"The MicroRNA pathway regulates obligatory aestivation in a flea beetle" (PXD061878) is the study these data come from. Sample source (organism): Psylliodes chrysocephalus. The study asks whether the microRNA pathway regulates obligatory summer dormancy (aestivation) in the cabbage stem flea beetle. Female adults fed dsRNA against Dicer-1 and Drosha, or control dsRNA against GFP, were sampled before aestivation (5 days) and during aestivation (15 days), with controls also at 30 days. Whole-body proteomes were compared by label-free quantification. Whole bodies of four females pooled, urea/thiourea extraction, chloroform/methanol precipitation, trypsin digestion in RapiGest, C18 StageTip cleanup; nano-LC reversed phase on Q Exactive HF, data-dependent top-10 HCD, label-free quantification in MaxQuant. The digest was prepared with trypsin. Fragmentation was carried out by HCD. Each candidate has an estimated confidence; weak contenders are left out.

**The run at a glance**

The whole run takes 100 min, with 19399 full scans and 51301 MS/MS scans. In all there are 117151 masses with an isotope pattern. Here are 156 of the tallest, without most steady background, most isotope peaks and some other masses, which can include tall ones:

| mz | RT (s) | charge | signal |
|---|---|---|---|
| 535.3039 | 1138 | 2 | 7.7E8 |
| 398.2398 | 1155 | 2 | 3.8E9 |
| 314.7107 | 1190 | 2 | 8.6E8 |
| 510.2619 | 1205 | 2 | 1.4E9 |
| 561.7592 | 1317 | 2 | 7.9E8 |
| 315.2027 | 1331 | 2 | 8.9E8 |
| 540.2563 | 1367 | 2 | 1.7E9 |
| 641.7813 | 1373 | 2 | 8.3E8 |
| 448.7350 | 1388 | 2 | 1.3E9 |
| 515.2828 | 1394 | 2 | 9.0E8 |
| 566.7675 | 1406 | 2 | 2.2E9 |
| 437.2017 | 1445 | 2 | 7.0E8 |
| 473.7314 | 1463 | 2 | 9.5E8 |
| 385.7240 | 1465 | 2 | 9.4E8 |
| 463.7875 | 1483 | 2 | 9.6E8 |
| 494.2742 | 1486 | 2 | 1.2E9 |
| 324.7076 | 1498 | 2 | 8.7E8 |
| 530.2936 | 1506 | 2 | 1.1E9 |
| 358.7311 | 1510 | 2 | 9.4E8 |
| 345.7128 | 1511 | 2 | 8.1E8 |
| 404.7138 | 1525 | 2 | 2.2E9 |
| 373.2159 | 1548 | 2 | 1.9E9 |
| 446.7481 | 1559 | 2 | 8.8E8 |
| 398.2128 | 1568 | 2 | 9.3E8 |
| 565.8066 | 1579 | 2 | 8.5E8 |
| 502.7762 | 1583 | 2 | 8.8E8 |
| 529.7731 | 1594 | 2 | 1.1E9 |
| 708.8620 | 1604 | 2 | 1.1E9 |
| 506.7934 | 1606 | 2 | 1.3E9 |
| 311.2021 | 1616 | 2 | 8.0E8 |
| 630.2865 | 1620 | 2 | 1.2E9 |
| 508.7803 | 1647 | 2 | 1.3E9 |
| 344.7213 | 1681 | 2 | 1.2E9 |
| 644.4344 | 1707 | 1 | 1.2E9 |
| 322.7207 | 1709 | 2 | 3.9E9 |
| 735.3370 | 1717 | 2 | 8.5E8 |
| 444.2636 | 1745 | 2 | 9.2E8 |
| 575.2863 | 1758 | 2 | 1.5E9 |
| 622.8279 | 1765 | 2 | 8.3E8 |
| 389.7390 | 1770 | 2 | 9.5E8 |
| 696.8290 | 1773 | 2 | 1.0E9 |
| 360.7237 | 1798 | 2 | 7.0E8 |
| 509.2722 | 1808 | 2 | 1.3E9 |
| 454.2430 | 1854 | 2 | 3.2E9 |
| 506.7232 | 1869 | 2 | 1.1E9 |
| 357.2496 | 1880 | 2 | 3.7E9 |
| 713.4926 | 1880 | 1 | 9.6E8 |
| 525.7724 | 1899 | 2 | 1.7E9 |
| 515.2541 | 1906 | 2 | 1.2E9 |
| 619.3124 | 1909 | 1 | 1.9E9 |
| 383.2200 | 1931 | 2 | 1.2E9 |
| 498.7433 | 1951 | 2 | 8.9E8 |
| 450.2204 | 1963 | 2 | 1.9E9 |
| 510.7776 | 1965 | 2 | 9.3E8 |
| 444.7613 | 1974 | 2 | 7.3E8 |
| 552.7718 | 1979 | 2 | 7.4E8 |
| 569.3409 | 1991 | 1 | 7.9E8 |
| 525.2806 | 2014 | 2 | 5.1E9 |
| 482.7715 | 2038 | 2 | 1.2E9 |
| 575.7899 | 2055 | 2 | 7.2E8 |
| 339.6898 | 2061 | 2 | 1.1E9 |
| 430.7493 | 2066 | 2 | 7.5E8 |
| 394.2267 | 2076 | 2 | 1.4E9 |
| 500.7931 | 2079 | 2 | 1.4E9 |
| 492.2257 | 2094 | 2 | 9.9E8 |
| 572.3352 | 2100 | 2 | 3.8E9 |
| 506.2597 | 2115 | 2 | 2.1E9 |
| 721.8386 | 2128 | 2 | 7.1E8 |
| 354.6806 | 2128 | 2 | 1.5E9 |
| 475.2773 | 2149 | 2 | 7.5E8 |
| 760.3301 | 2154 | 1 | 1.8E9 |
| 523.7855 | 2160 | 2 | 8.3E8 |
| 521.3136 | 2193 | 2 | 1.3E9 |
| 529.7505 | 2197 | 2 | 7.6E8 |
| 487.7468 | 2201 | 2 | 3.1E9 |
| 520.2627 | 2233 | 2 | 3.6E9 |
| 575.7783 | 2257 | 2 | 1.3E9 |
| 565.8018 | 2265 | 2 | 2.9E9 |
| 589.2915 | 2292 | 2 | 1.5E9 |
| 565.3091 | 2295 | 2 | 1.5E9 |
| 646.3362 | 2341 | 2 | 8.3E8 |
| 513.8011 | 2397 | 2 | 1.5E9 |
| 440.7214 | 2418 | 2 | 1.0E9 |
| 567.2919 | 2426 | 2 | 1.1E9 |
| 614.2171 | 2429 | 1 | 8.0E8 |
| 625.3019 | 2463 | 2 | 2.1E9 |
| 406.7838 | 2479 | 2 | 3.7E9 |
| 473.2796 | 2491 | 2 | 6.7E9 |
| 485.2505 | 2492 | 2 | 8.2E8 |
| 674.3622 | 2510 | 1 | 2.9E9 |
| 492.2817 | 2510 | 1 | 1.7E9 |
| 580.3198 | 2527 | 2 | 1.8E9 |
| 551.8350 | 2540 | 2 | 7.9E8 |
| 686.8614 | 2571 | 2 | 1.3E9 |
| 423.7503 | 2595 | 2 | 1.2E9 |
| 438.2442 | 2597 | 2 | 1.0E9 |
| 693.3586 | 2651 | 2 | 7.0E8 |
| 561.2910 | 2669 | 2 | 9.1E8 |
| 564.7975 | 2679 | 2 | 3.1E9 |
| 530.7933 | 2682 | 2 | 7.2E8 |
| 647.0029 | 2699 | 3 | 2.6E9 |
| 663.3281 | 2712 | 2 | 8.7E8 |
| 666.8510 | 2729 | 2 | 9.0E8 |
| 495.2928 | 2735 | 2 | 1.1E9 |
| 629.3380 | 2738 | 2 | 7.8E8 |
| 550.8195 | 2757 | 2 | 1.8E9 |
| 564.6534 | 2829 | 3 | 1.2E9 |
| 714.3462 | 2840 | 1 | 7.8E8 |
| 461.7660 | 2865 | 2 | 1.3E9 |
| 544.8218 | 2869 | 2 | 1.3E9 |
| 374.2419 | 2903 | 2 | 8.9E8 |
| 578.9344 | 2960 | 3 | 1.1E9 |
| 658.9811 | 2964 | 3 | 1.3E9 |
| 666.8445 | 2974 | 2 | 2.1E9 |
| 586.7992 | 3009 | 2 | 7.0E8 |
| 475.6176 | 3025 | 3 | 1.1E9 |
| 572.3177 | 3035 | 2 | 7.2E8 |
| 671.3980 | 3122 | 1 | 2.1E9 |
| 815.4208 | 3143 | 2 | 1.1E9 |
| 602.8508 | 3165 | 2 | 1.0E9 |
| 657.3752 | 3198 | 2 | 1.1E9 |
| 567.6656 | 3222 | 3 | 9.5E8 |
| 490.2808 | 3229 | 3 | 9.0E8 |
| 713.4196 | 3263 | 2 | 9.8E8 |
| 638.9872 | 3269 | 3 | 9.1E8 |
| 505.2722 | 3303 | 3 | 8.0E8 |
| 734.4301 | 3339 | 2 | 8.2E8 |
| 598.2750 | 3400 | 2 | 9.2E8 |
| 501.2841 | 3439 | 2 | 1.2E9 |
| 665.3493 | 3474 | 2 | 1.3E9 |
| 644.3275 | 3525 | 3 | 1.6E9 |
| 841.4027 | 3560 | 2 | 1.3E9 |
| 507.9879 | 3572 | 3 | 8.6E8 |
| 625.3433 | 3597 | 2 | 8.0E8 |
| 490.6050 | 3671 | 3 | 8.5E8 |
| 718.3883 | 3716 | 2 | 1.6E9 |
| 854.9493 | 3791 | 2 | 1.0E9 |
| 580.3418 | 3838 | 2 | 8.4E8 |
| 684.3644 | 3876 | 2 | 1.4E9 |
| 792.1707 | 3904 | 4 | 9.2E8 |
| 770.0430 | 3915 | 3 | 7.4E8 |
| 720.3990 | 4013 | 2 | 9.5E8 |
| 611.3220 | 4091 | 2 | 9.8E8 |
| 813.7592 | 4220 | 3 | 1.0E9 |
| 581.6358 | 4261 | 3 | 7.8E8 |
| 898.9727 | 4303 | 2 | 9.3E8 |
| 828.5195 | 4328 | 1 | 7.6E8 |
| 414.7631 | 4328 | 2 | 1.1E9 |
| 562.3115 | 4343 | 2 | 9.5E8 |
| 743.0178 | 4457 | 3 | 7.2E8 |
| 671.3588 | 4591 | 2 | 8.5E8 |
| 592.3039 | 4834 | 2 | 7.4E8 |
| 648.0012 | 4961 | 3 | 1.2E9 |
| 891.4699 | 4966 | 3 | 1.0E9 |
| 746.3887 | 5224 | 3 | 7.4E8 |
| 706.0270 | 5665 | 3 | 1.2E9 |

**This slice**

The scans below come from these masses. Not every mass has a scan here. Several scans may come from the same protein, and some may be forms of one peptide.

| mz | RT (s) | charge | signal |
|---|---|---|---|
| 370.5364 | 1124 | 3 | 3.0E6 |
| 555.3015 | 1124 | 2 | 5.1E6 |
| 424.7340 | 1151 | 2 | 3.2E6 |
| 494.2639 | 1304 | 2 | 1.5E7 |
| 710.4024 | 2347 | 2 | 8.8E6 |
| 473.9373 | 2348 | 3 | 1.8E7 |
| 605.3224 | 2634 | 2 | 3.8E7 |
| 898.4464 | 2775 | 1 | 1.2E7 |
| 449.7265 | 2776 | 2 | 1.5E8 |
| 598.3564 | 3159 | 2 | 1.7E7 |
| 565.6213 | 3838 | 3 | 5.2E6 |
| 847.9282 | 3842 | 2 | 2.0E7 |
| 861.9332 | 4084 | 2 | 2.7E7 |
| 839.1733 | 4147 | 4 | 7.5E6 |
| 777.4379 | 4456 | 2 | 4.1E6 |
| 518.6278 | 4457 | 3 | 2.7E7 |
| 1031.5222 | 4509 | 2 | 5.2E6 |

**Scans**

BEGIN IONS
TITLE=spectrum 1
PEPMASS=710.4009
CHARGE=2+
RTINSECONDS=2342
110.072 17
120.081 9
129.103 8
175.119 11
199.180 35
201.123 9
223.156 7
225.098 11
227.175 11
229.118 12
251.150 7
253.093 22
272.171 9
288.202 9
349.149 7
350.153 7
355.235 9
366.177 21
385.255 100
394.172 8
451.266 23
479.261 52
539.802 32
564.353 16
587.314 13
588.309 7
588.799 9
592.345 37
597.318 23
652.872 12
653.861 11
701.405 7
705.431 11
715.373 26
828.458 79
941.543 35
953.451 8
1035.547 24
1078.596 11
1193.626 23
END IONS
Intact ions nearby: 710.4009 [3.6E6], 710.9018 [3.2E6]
ID: IIDHILQSDIRP [0.99]
Annotation: 110.072 = imm(H), 199.180 = a2, 201.123 = int ID-CO, 223.156 = int HI-CO, 225.098 = int DH-CO, 227.175 = b2, 229.118 = int ID, 251.150 = int HI, 253.093 = int DH, 272.171 = y2, 355.235 = int ILQ, 366.177 = int IDH, 385.255 = y3, 451.266 = a4, 479.261 = b4, 539.802 = y9^2, 564.353 = a5, 587.314 = y5, 588.309 = y10-H2O^2, 588.799 = y10-NH3^2, 592.345 = b5, 597.318 = y10^2, 652.872 = b11^2, 653.861 = y11^2, 701.405 = parent-H2O^2, 705.431 = b6, 715.373 = y6, 828.458 = y7, 941.543 = y8, 1035.547 = b9, 1078.596 = y9, 1193.626 = y10

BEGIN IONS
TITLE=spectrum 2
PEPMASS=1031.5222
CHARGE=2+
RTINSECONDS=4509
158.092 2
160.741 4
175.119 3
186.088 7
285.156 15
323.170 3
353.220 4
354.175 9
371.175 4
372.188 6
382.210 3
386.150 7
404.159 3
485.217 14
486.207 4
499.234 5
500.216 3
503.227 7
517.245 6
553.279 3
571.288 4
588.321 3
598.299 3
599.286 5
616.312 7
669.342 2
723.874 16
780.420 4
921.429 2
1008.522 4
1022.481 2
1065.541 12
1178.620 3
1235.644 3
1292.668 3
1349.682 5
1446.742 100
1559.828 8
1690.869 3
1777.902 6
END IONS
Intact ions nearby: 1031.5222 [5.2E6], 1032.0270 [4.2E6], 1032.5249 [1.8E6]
ID: NAVSMLPGGGIGPELMTYVR [0.99]
Annotation: 158.092 = a2, 175.119 = y1, 186.088 = b2, 285.156 = b3, 354.175 = b4-H2O, 372.188 = b4, 382.210 = int PGGGI, 485.217 = b5-H2O, 486.207 = b5-NH3, 503.227 = b5, 588.321 = a6, 598.299 = b6-H2O, 599.286 = b6-NH3, 616.312 = b6, 669.342 = y5, 723.874 = y14^2, 780.420 = y15^2, 1008.522 = y8, 1065.541 = y9, 1178.620 = y10, 1235.644 = y11, 1292.668 = y12, 1349.682 = y13, 1446.742 = y14, 1559.828 = y15, 1690.869 = y16, 1777.902 = y17

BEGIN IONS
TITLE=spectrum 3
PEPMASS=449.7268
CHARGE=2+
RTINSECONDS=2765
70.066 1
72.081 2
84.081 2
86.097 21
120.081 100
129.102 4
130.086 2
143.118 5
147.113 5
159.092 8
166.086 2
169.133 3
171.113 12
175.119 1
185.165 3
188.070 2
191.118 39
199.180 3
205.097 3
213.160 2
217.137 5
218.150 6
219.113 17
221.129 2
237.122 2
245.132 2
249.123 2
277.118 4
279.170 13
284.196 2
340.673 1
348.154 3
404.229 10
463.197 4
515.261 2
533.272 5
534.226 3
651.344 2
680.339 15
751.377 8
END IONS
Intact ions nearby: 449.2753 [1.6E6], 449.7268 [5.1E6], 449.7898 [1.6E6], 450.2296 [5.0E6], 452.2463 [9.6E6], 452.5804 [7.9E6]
ID: FAFEWAK [0.99]
Annotation: 84.081 = imm(K-NH3), 120.081 = imm(F), 129.102 = y1-H2O, 130.086 = y1-NH3, 147.113 = y1, 159.092 = imm(W), 191.118 = a2, 218.150 = y2, 219.113 = b2, 249.123 = int FE-CO, 277.118 = int FE, 340.673 = y5^2, 348.154 = int AFE, 404.229 = y3, 463.197 = int FEW, 515.261 = y4-H2O, 533.272 = y4, 680.339 = y5, 751.377 = y6

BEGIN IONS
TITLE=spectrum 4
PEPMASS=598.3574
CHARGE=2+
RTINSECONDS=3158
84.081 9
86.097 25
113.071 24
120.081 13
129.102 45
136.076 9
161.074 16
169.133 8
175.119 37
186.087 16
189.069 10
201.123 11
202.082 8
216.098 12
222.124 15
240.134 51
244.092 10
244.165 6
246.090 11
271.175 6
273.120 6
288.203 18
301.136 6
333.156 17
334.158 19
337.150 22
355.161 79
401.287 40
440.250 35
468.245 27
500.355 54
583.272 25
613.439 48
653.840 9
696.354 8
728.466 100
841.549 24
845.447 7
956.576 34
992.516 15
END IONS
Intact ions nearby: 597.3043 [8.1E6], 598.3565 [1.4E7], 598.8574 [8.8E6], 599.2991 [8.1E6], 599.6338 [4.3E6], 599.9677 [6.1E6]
ID: [Gln->pyro-Glu]-QKDIDIVIIR [0.99]
Annotation: 84.081 = imm(K-NH3), 86.097 = imm(L/I), 175.119 = y1, 222.124 = b2-H2O, 240.134 = b2, 271.175 = y2-NH3, 288.203 = y2, 337.150 = b3-H2O, 355.161 = b3, 401.287 = y3, 440.250 = a4, 468.245 = b4, 500.355 = y4, 583.272 = b5, 613.439 = y5, 696.354 = b6, 728.466 = y6, 841.549 = y7, 956.576 = y8

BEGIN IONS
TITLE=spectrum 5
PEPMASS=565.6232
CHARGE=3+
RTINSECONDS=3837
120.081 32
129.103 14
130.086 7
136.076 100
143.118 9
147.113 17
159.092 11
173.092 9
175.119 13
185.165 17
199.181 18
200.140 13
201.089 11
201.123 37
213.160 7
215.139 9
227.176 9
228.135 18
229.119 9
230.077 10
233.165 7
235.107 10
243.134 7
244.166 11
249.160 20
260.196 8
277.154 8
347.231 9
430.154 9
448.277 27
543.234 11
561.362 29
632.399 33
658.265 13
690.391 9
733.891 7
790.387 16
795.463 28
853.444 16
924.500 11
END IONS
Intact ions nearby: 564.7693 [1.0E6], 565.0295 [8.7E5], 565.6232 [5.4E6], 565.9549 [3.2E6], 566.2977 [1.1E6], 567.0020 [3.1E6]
ID: AEDNIDLEYAITSIK [0.99]
Annotation: 129.103 = y1-H2O, 130.086 = y1-NH3, 136.076 = imm(Y), 147.113 = y1, 173.092 = a2, 200.140 = int NI-CO, 201.089 = b2, 201.123 = int SI, 215.139 = int IT, 228.135 = int NI, 229.119 = int ID, 230.077 = int DN, 235.107 = int YA, 243.134 = int LE, 260.196 = y2, 347.231 = y3, 430.154 = b4, 448.277 = y4, 543.234 = b5, 561.362 = y5, 632.399 = y6, 658.265 = b6, 795.463 = y7, 924.500 = y8

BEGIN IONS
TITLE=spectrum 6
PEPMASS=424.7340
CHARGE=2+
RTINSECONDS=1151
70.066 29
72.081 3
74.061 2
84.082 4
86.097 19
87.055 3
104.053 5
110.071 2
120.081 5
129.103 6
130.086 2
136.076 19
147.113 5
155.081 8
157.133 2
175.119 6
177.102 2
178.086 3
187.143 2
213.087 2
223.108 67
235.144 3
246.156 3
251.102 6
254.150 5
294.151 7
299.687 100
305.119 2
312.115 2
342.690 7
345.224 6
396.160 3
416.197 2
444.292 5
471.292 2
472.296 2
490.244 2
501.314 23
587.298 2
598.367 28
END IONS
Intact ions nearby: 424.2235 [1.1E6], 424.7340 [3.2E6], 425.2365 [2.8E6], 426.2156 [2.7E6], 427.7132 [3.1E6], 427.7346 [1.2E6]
ID: SYPGVVAR [0.99]
Annotation: 70.066 = imm(P), 72.081 = imm(V), 136.076 = imm(Y), 155.081 = int PG, 175.119 = y1, 223.108 = a2, 246.156 = y2, 251.102 = b2, 254.150 = int PGV, 299.687 = y6^2, 345.224 = y3, 444.292 = y4, 501.314 = y5, 598.367 = y6

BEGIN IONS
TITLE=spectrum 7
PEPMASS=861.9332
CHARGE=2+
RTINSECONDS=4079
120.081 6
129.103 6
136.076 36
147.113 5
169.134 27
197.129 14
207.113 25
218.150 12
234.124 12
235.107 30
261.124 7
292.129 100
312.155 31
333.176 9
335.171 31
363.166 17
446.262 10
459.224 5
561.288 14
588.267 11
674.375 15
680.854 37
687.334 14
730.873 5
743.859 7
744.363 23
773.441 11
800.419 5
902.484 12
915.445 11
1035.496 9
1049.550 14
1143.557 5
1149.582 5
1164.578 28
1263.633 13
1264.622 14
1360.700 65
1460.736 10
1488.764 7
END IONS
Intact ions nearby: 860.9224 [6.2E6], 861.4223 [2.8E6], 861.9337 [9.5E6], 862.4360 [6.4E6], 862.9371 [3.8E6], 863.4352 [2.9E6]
ID: YAGAPVDFEVIDIDAK [0.99]
Annotation: 120.081 = imm(F), 129.103 = y1-H2O, 136.076 = imm(Y), 147.113 = y1, 169.134 = int PV-CO, 197.129 = int PV, 207.113 = a2, 218.150 = y2, 235.107 = b2, 292.129 = b3, 312.155 = int PVD, 333.176 = y3, 335.171 = a4, 363.166 = b4, 446.262 = y4, 459.224 = int PVDF, 561.288 = y5, 588.267 = int PVDFE, 674.375 = y6, 680.854 = y12^2, 687.334 = int PVDFEV, 773.441 = y7, 902.484 = y8, 1049.550 = y9, 1164.578 = y10, 1360.700 = y12, 1488.764 = y14

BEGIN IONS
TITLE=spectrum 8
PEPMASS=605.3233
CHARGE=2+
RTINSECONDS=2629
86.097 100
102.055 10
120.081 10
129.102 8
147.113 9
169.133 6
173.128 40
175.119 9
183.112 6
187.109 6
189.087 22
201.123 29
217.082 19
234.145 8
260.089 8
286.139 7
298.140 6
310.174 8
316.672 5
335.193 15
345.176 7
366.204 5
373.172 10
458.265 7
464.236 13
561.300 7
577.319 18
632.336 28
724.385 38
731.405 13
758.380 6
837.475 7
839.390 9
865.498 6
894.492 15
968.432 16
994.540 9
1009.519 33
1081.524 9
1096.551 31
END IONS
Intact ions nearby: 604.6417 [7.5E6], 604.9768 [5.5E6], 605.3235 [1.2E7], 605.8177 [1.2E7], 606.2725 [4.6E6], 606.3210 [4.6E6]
ID: LSDGLFLETSK [0.99]
Annotation: 86.097 = imm(L/I), 102.055 = imm(E), 120.081 = imm(F), 129.102 = y1-H2O, 147.113 = y1, 173.128 = a2, 183.112 = b2-H2O, 189.087 = int TS, 201.123 = b2, 234.145 = y2, 260.089 = int SDG, 286.139 = int DGL, 298.140 = b3-H2O, 335.193 = y3, 345.176 = a4, 373.172 = b4, 464.236 = y4, 577.319 = y5, 724.385 = y6, 837.475 = y7, 894.492 = y8, 1009.519 = y9, 1096.551 = y10

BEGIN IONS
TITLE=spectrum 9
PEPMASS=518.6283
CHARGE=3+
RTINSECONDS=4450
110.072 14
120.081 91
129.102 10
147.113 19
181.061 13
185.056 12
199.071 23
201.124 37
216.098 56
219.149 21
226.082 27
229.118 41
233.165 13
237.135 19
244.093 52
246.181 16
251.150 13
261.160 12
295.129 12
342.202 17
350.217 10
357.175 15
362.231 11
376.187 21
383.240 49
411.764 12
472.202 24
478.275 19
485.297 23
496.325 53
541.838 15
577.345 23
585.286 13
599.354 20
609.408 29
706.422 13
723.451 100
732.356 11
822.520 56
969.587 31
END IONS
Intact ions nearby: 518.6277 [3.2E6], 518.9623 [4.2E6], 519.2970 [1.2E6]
ID: NELDLFVNILHVK [0.99]
Annotation: 110.072 = imm(H), 120.081 = imm(F), 129.102 = y1-H2O, 147.113 = y1, 201.124 = int LD-CO, 216.098 = a2, 226.082 = b2-H2O, 229.118 = int LD, 233.165 = int LF-CO, 237.135 = int HV, 244.093 = b2, 246.181 = y2, 251.150 = int LH, 261.160 = int LF, 342.202 = int LDL, 350.217 = int LHV, 357.175 = b3, 362.231 = y6^2, 376.187 = int DLF, 383.240 = y3, 411.764 = y7^2, 472.202 = b4, 478.275 = int NILH, 485.297 = y8^2, 496.325 = y4, 541.838 = y9^2, 585.286 = b5, 599.354 = y10^2, 609.408 = y5, 706.422 = y6-NH3, 723.451 = y6, 732.356 = b6, 822.520 = y7, 969.587 = y8

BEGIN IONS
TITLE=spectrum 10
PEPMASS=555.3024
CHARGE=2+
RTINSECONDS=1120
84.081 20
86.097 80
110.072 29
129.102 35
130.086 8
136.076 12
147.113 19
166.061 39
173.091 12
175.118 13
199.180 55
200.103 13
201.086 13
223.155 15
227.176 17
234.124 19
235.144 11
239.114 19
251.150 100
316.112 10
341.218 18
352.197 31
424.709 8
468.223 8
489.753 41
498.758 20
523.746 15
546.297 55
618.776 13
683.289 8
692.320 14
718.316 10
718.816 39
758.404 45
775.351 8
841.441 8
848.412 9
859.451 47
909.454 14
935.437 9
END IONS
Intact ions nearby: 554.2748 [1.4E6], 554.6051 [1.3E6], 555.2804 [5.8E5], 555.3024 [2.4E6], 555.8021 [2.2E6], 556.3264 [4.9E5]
ID: IHTPDLGGTAK [0.90]
Annotation: 84.081 = imm(K-NH3), 86.097 = imm(L/I), 110.072 = imm(H), 129.102 = y1-H2O, 130.086 = y1-NH3, 147.113 = y1, 173.091 = int TA, 223.155 = a2, 239.114 = int HT, 251.150 = b2, 352.197 = b3, 489.753 = y10-H2O^2, 498.758 = y10^2, 546.297 = parent-H2O^2, 758.404 = y8, 841.441 = y9-H2O, 859.451 = y9

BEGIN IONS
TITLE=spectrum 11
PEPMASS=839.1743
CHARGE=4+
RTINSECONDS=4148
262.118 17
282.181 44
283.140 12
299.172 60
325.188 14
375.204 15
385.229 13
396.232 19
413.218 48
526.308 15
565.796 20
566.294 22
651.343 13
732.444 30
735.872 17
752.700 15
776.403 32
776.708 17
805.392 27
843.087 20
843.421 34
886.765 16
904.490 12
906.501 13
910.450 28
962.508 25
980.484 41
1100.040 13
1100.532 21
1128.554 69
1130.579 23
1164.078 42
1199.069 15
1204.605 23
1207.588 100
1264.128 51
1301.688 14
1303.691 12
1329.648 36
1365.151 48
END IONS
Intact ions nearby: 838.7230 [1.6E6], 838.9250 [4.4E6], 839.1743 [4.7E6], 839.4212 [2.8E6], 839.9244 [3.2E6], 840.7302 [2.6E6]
ID: NIANPIAMLSAGC[Carbamidomethyl]DMLQHLGHQQHANLIQR picked at isotope +2 [0.90]
Annotation: 282.181 = int PIA, 283.140 = int ANP, 299.172 = b3, 325.188 = int NPI, 413.218 = b4, 526.308 = int PIAML, 651.343 = y11^2, 752.700 = y19^3, 805.392 = y21^3, 843.087 = y22^3, 843.421 = y22^3 iso1, 886.765 = y23^3, 910.450 = y24^3, 962.508 = y16^2, 980.484 = y26^3, 1100.040 = y18^2, 1100.532 = y18^2 iso1, 1128.554 = y19^2, 1164.078 = y20^2, 1199.069 = y21-NH3^2, 1207.588 = y21^2, 1264.128 = y22^2, 1301.688 = y11, 1329.648 = y23^2, 1365.151 = y24^2

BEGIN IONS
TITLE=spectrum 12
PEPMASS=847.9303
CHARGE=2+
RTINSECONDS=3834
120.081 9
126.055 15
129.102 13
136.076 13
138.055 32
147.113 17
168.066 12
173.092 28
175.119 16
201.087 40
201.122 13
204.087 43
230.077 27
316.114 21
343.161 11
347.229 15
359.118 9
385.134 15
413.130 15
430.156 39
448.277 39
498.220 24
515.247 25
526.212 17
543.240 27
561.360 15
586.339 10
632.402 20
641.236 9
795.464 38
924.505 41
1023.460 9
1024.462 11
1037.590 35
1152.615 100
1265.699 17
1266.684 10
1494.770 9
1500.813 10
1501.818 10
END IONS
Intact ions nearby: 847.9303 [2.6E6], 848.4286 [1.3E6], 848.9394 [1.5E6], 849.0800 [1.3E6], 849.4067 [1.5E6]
Same neutral mass as scan 5, in a different charge state and at about the same time. The peaks in common include scan 5's b5, y1, y3, y4, y5, y6, y7 and y8.
ID: AEDNIDLEYAITSIK [0.99]
Annotation: 129.102 = y1-H2O, 136.076 = imm(Y), 147.113 = y1, 173.092 = a2, 201.087 = b2, 201.122 = int SI, 230.077 = int DN, 316.114 = b3, 343.161 = int DNI, 347.229 = y3, 359.118 = int EDN, 413.130 = b4-NH3, 430.156 = b4, 448.277 = y4, 515.247 = a5, 526.212 = b5-NH3, 543.240 = b5, 561.360 = y5, 632.402 = y6, 641.236 = b6-NH3, 795.464 = y7, 924.505 = y8, 1037.590 = y9, 1152.615 = y10, 1265.699 = y11, 1494.770 = y13

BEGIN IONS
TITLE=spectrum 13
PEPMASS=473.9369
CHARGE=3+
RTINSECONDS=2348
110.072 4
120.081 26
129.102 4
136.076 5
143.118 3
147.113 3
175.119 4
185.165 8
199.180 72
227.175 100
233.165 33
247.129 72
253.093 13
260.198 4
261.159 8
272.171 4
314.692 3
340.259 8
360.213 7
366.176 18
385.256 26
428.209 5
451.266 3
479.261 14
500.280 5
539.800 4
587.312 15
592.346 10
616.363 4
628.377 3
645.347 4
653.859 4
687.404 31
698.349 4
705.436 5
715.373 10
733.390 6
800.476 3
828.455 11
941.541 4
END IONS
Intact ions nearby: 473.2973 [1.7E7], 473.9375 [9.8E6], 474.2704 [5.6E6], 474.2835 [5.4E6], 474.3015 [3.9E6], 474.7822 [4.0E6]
The same neutral mass as scan 1, at another charge and at about the same time. Recurring here: that scan's y2, y3, y5, y6, y7, y8, y9^2 and y11^2.
ID: IIDHILQSDIRP [0.99]
Annotation: 110.072 = imm(H), 199.180 = a2, 227.175 = b2, 253.093 = int DH, 272.171 = y2, 366.176 = int IDH, 385.256 = y3, 451.266 = a4, 479.261 = b4, 500.280 = y4, 539.800 = y9^2, 587.312 = y5, 592.346 = b5, 645.347 = y11-NH3^2, 653.859 = y11^2, 698.349 = y6-NH3, 705.436 = b6, 715.373 = y6, 828.455 = y7, 941.541 = y8

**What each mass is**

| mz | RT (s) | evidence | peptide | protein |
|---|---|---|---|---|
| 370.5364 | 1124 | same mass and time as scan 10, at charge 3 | IHTPDLGGTAK | Isopropylmalate dehydrogenase-like domain-containing protein (A0A9P0CR28) |
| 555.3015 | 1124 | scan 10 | IHTPDLGGTAK | Isopropylmalate dehydrogenase-like domain-containing protein (A0A9P0CR28) |
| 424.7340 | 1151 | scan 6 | SYPGVVAR | Isopropylmalate dehydrogenase-like domain-containing protein (A0A9P0CR28) |
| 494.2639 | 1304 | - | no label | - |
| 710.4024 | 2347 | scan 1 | IIDHILQSDIRP | Isopropylmalate dehydrogenase-like domain-containing protein (A0A9P0CR28) |
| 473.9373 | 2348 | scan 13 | IIDHILQSDIRP | Isopropylmalate dehydrogenase-like domain-containing protein (A0A9P0CR28) |
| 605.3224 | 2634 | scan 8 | LSDGLFLETSK | Isopropylmalate dehydrogenase-like domain-containing protein (A0A9P0CR28) |
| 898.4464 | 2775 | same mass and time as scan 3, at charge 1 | FAFEWAK | Isopropylmalate dehydrogenase-like domain-containing protein (A0A9P0CR28) |
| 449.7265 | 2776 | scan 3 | FAFEWAK | Isopropylmalate dehydrogenase-like domain-containing protein (A0A9P0CR28) |
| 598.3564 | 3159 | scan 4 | [Gln->pyro-Glu]-QKDIDIVIIR | Isopropylmalate dehydrogenase-like domain-containing protein (A0A9P0CR28) |
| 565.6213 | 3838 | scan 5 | AEDNIDLEYAITSIK | Isopropylmalate dehydrogenase-like domain-containing protein (A0A9P0CR28) |
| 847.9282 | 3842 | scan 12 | AEDNIDLEYAITSIK | Isopropylmalate dehydrogenase-like domain-containing protein (A0A9P0CR28) |
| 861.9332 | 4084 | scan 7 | YAGAPVDFEVIDIDAK | Isopropylmalate dehydrogenase-like domain-containing protein (A0A9P0CR28) |
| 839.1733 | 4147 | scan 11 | NIANPIAMLSAGC[Carbamidomethyl]DMLQHLGHQQHANLIQR picked at isotope +2 | Isopropylmalate dehydrogenase-like domain-containing protein (A0A9P0CR28) |
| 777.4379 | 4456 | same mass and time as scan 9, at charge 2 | NELDLFVNILHVK | Isopropylmalate dehydrogenase-like domain-containing protein (A0A9P0CR28) |
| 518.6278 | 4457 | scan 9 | NELDLFVNILHVK | Isopropylmalate dehydrogenase-like domain-containing protein (A0A9P0CR28) |
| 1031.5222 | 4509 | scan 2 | NAVSMLPGGGIGPELMTYVR | Isopropylmalate dehydrogenase-like domain-containing protein (A0A9P0CR28) |

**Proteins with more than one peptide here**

- Scans 1, 2, 3, 4, 5, 6, 7, 8, 9, 10, 11, 12 and 13: 11 peptides of Isopropylmalate dehydrogenase-like domain-containing protein (PSYICH_LOCUS4458, A0A9P0CR28). These scans cover residues 51-70, 75-105, 133-163, 199-205, 223-233, 317-346, 357-367 and 375-386 of its 386 residues.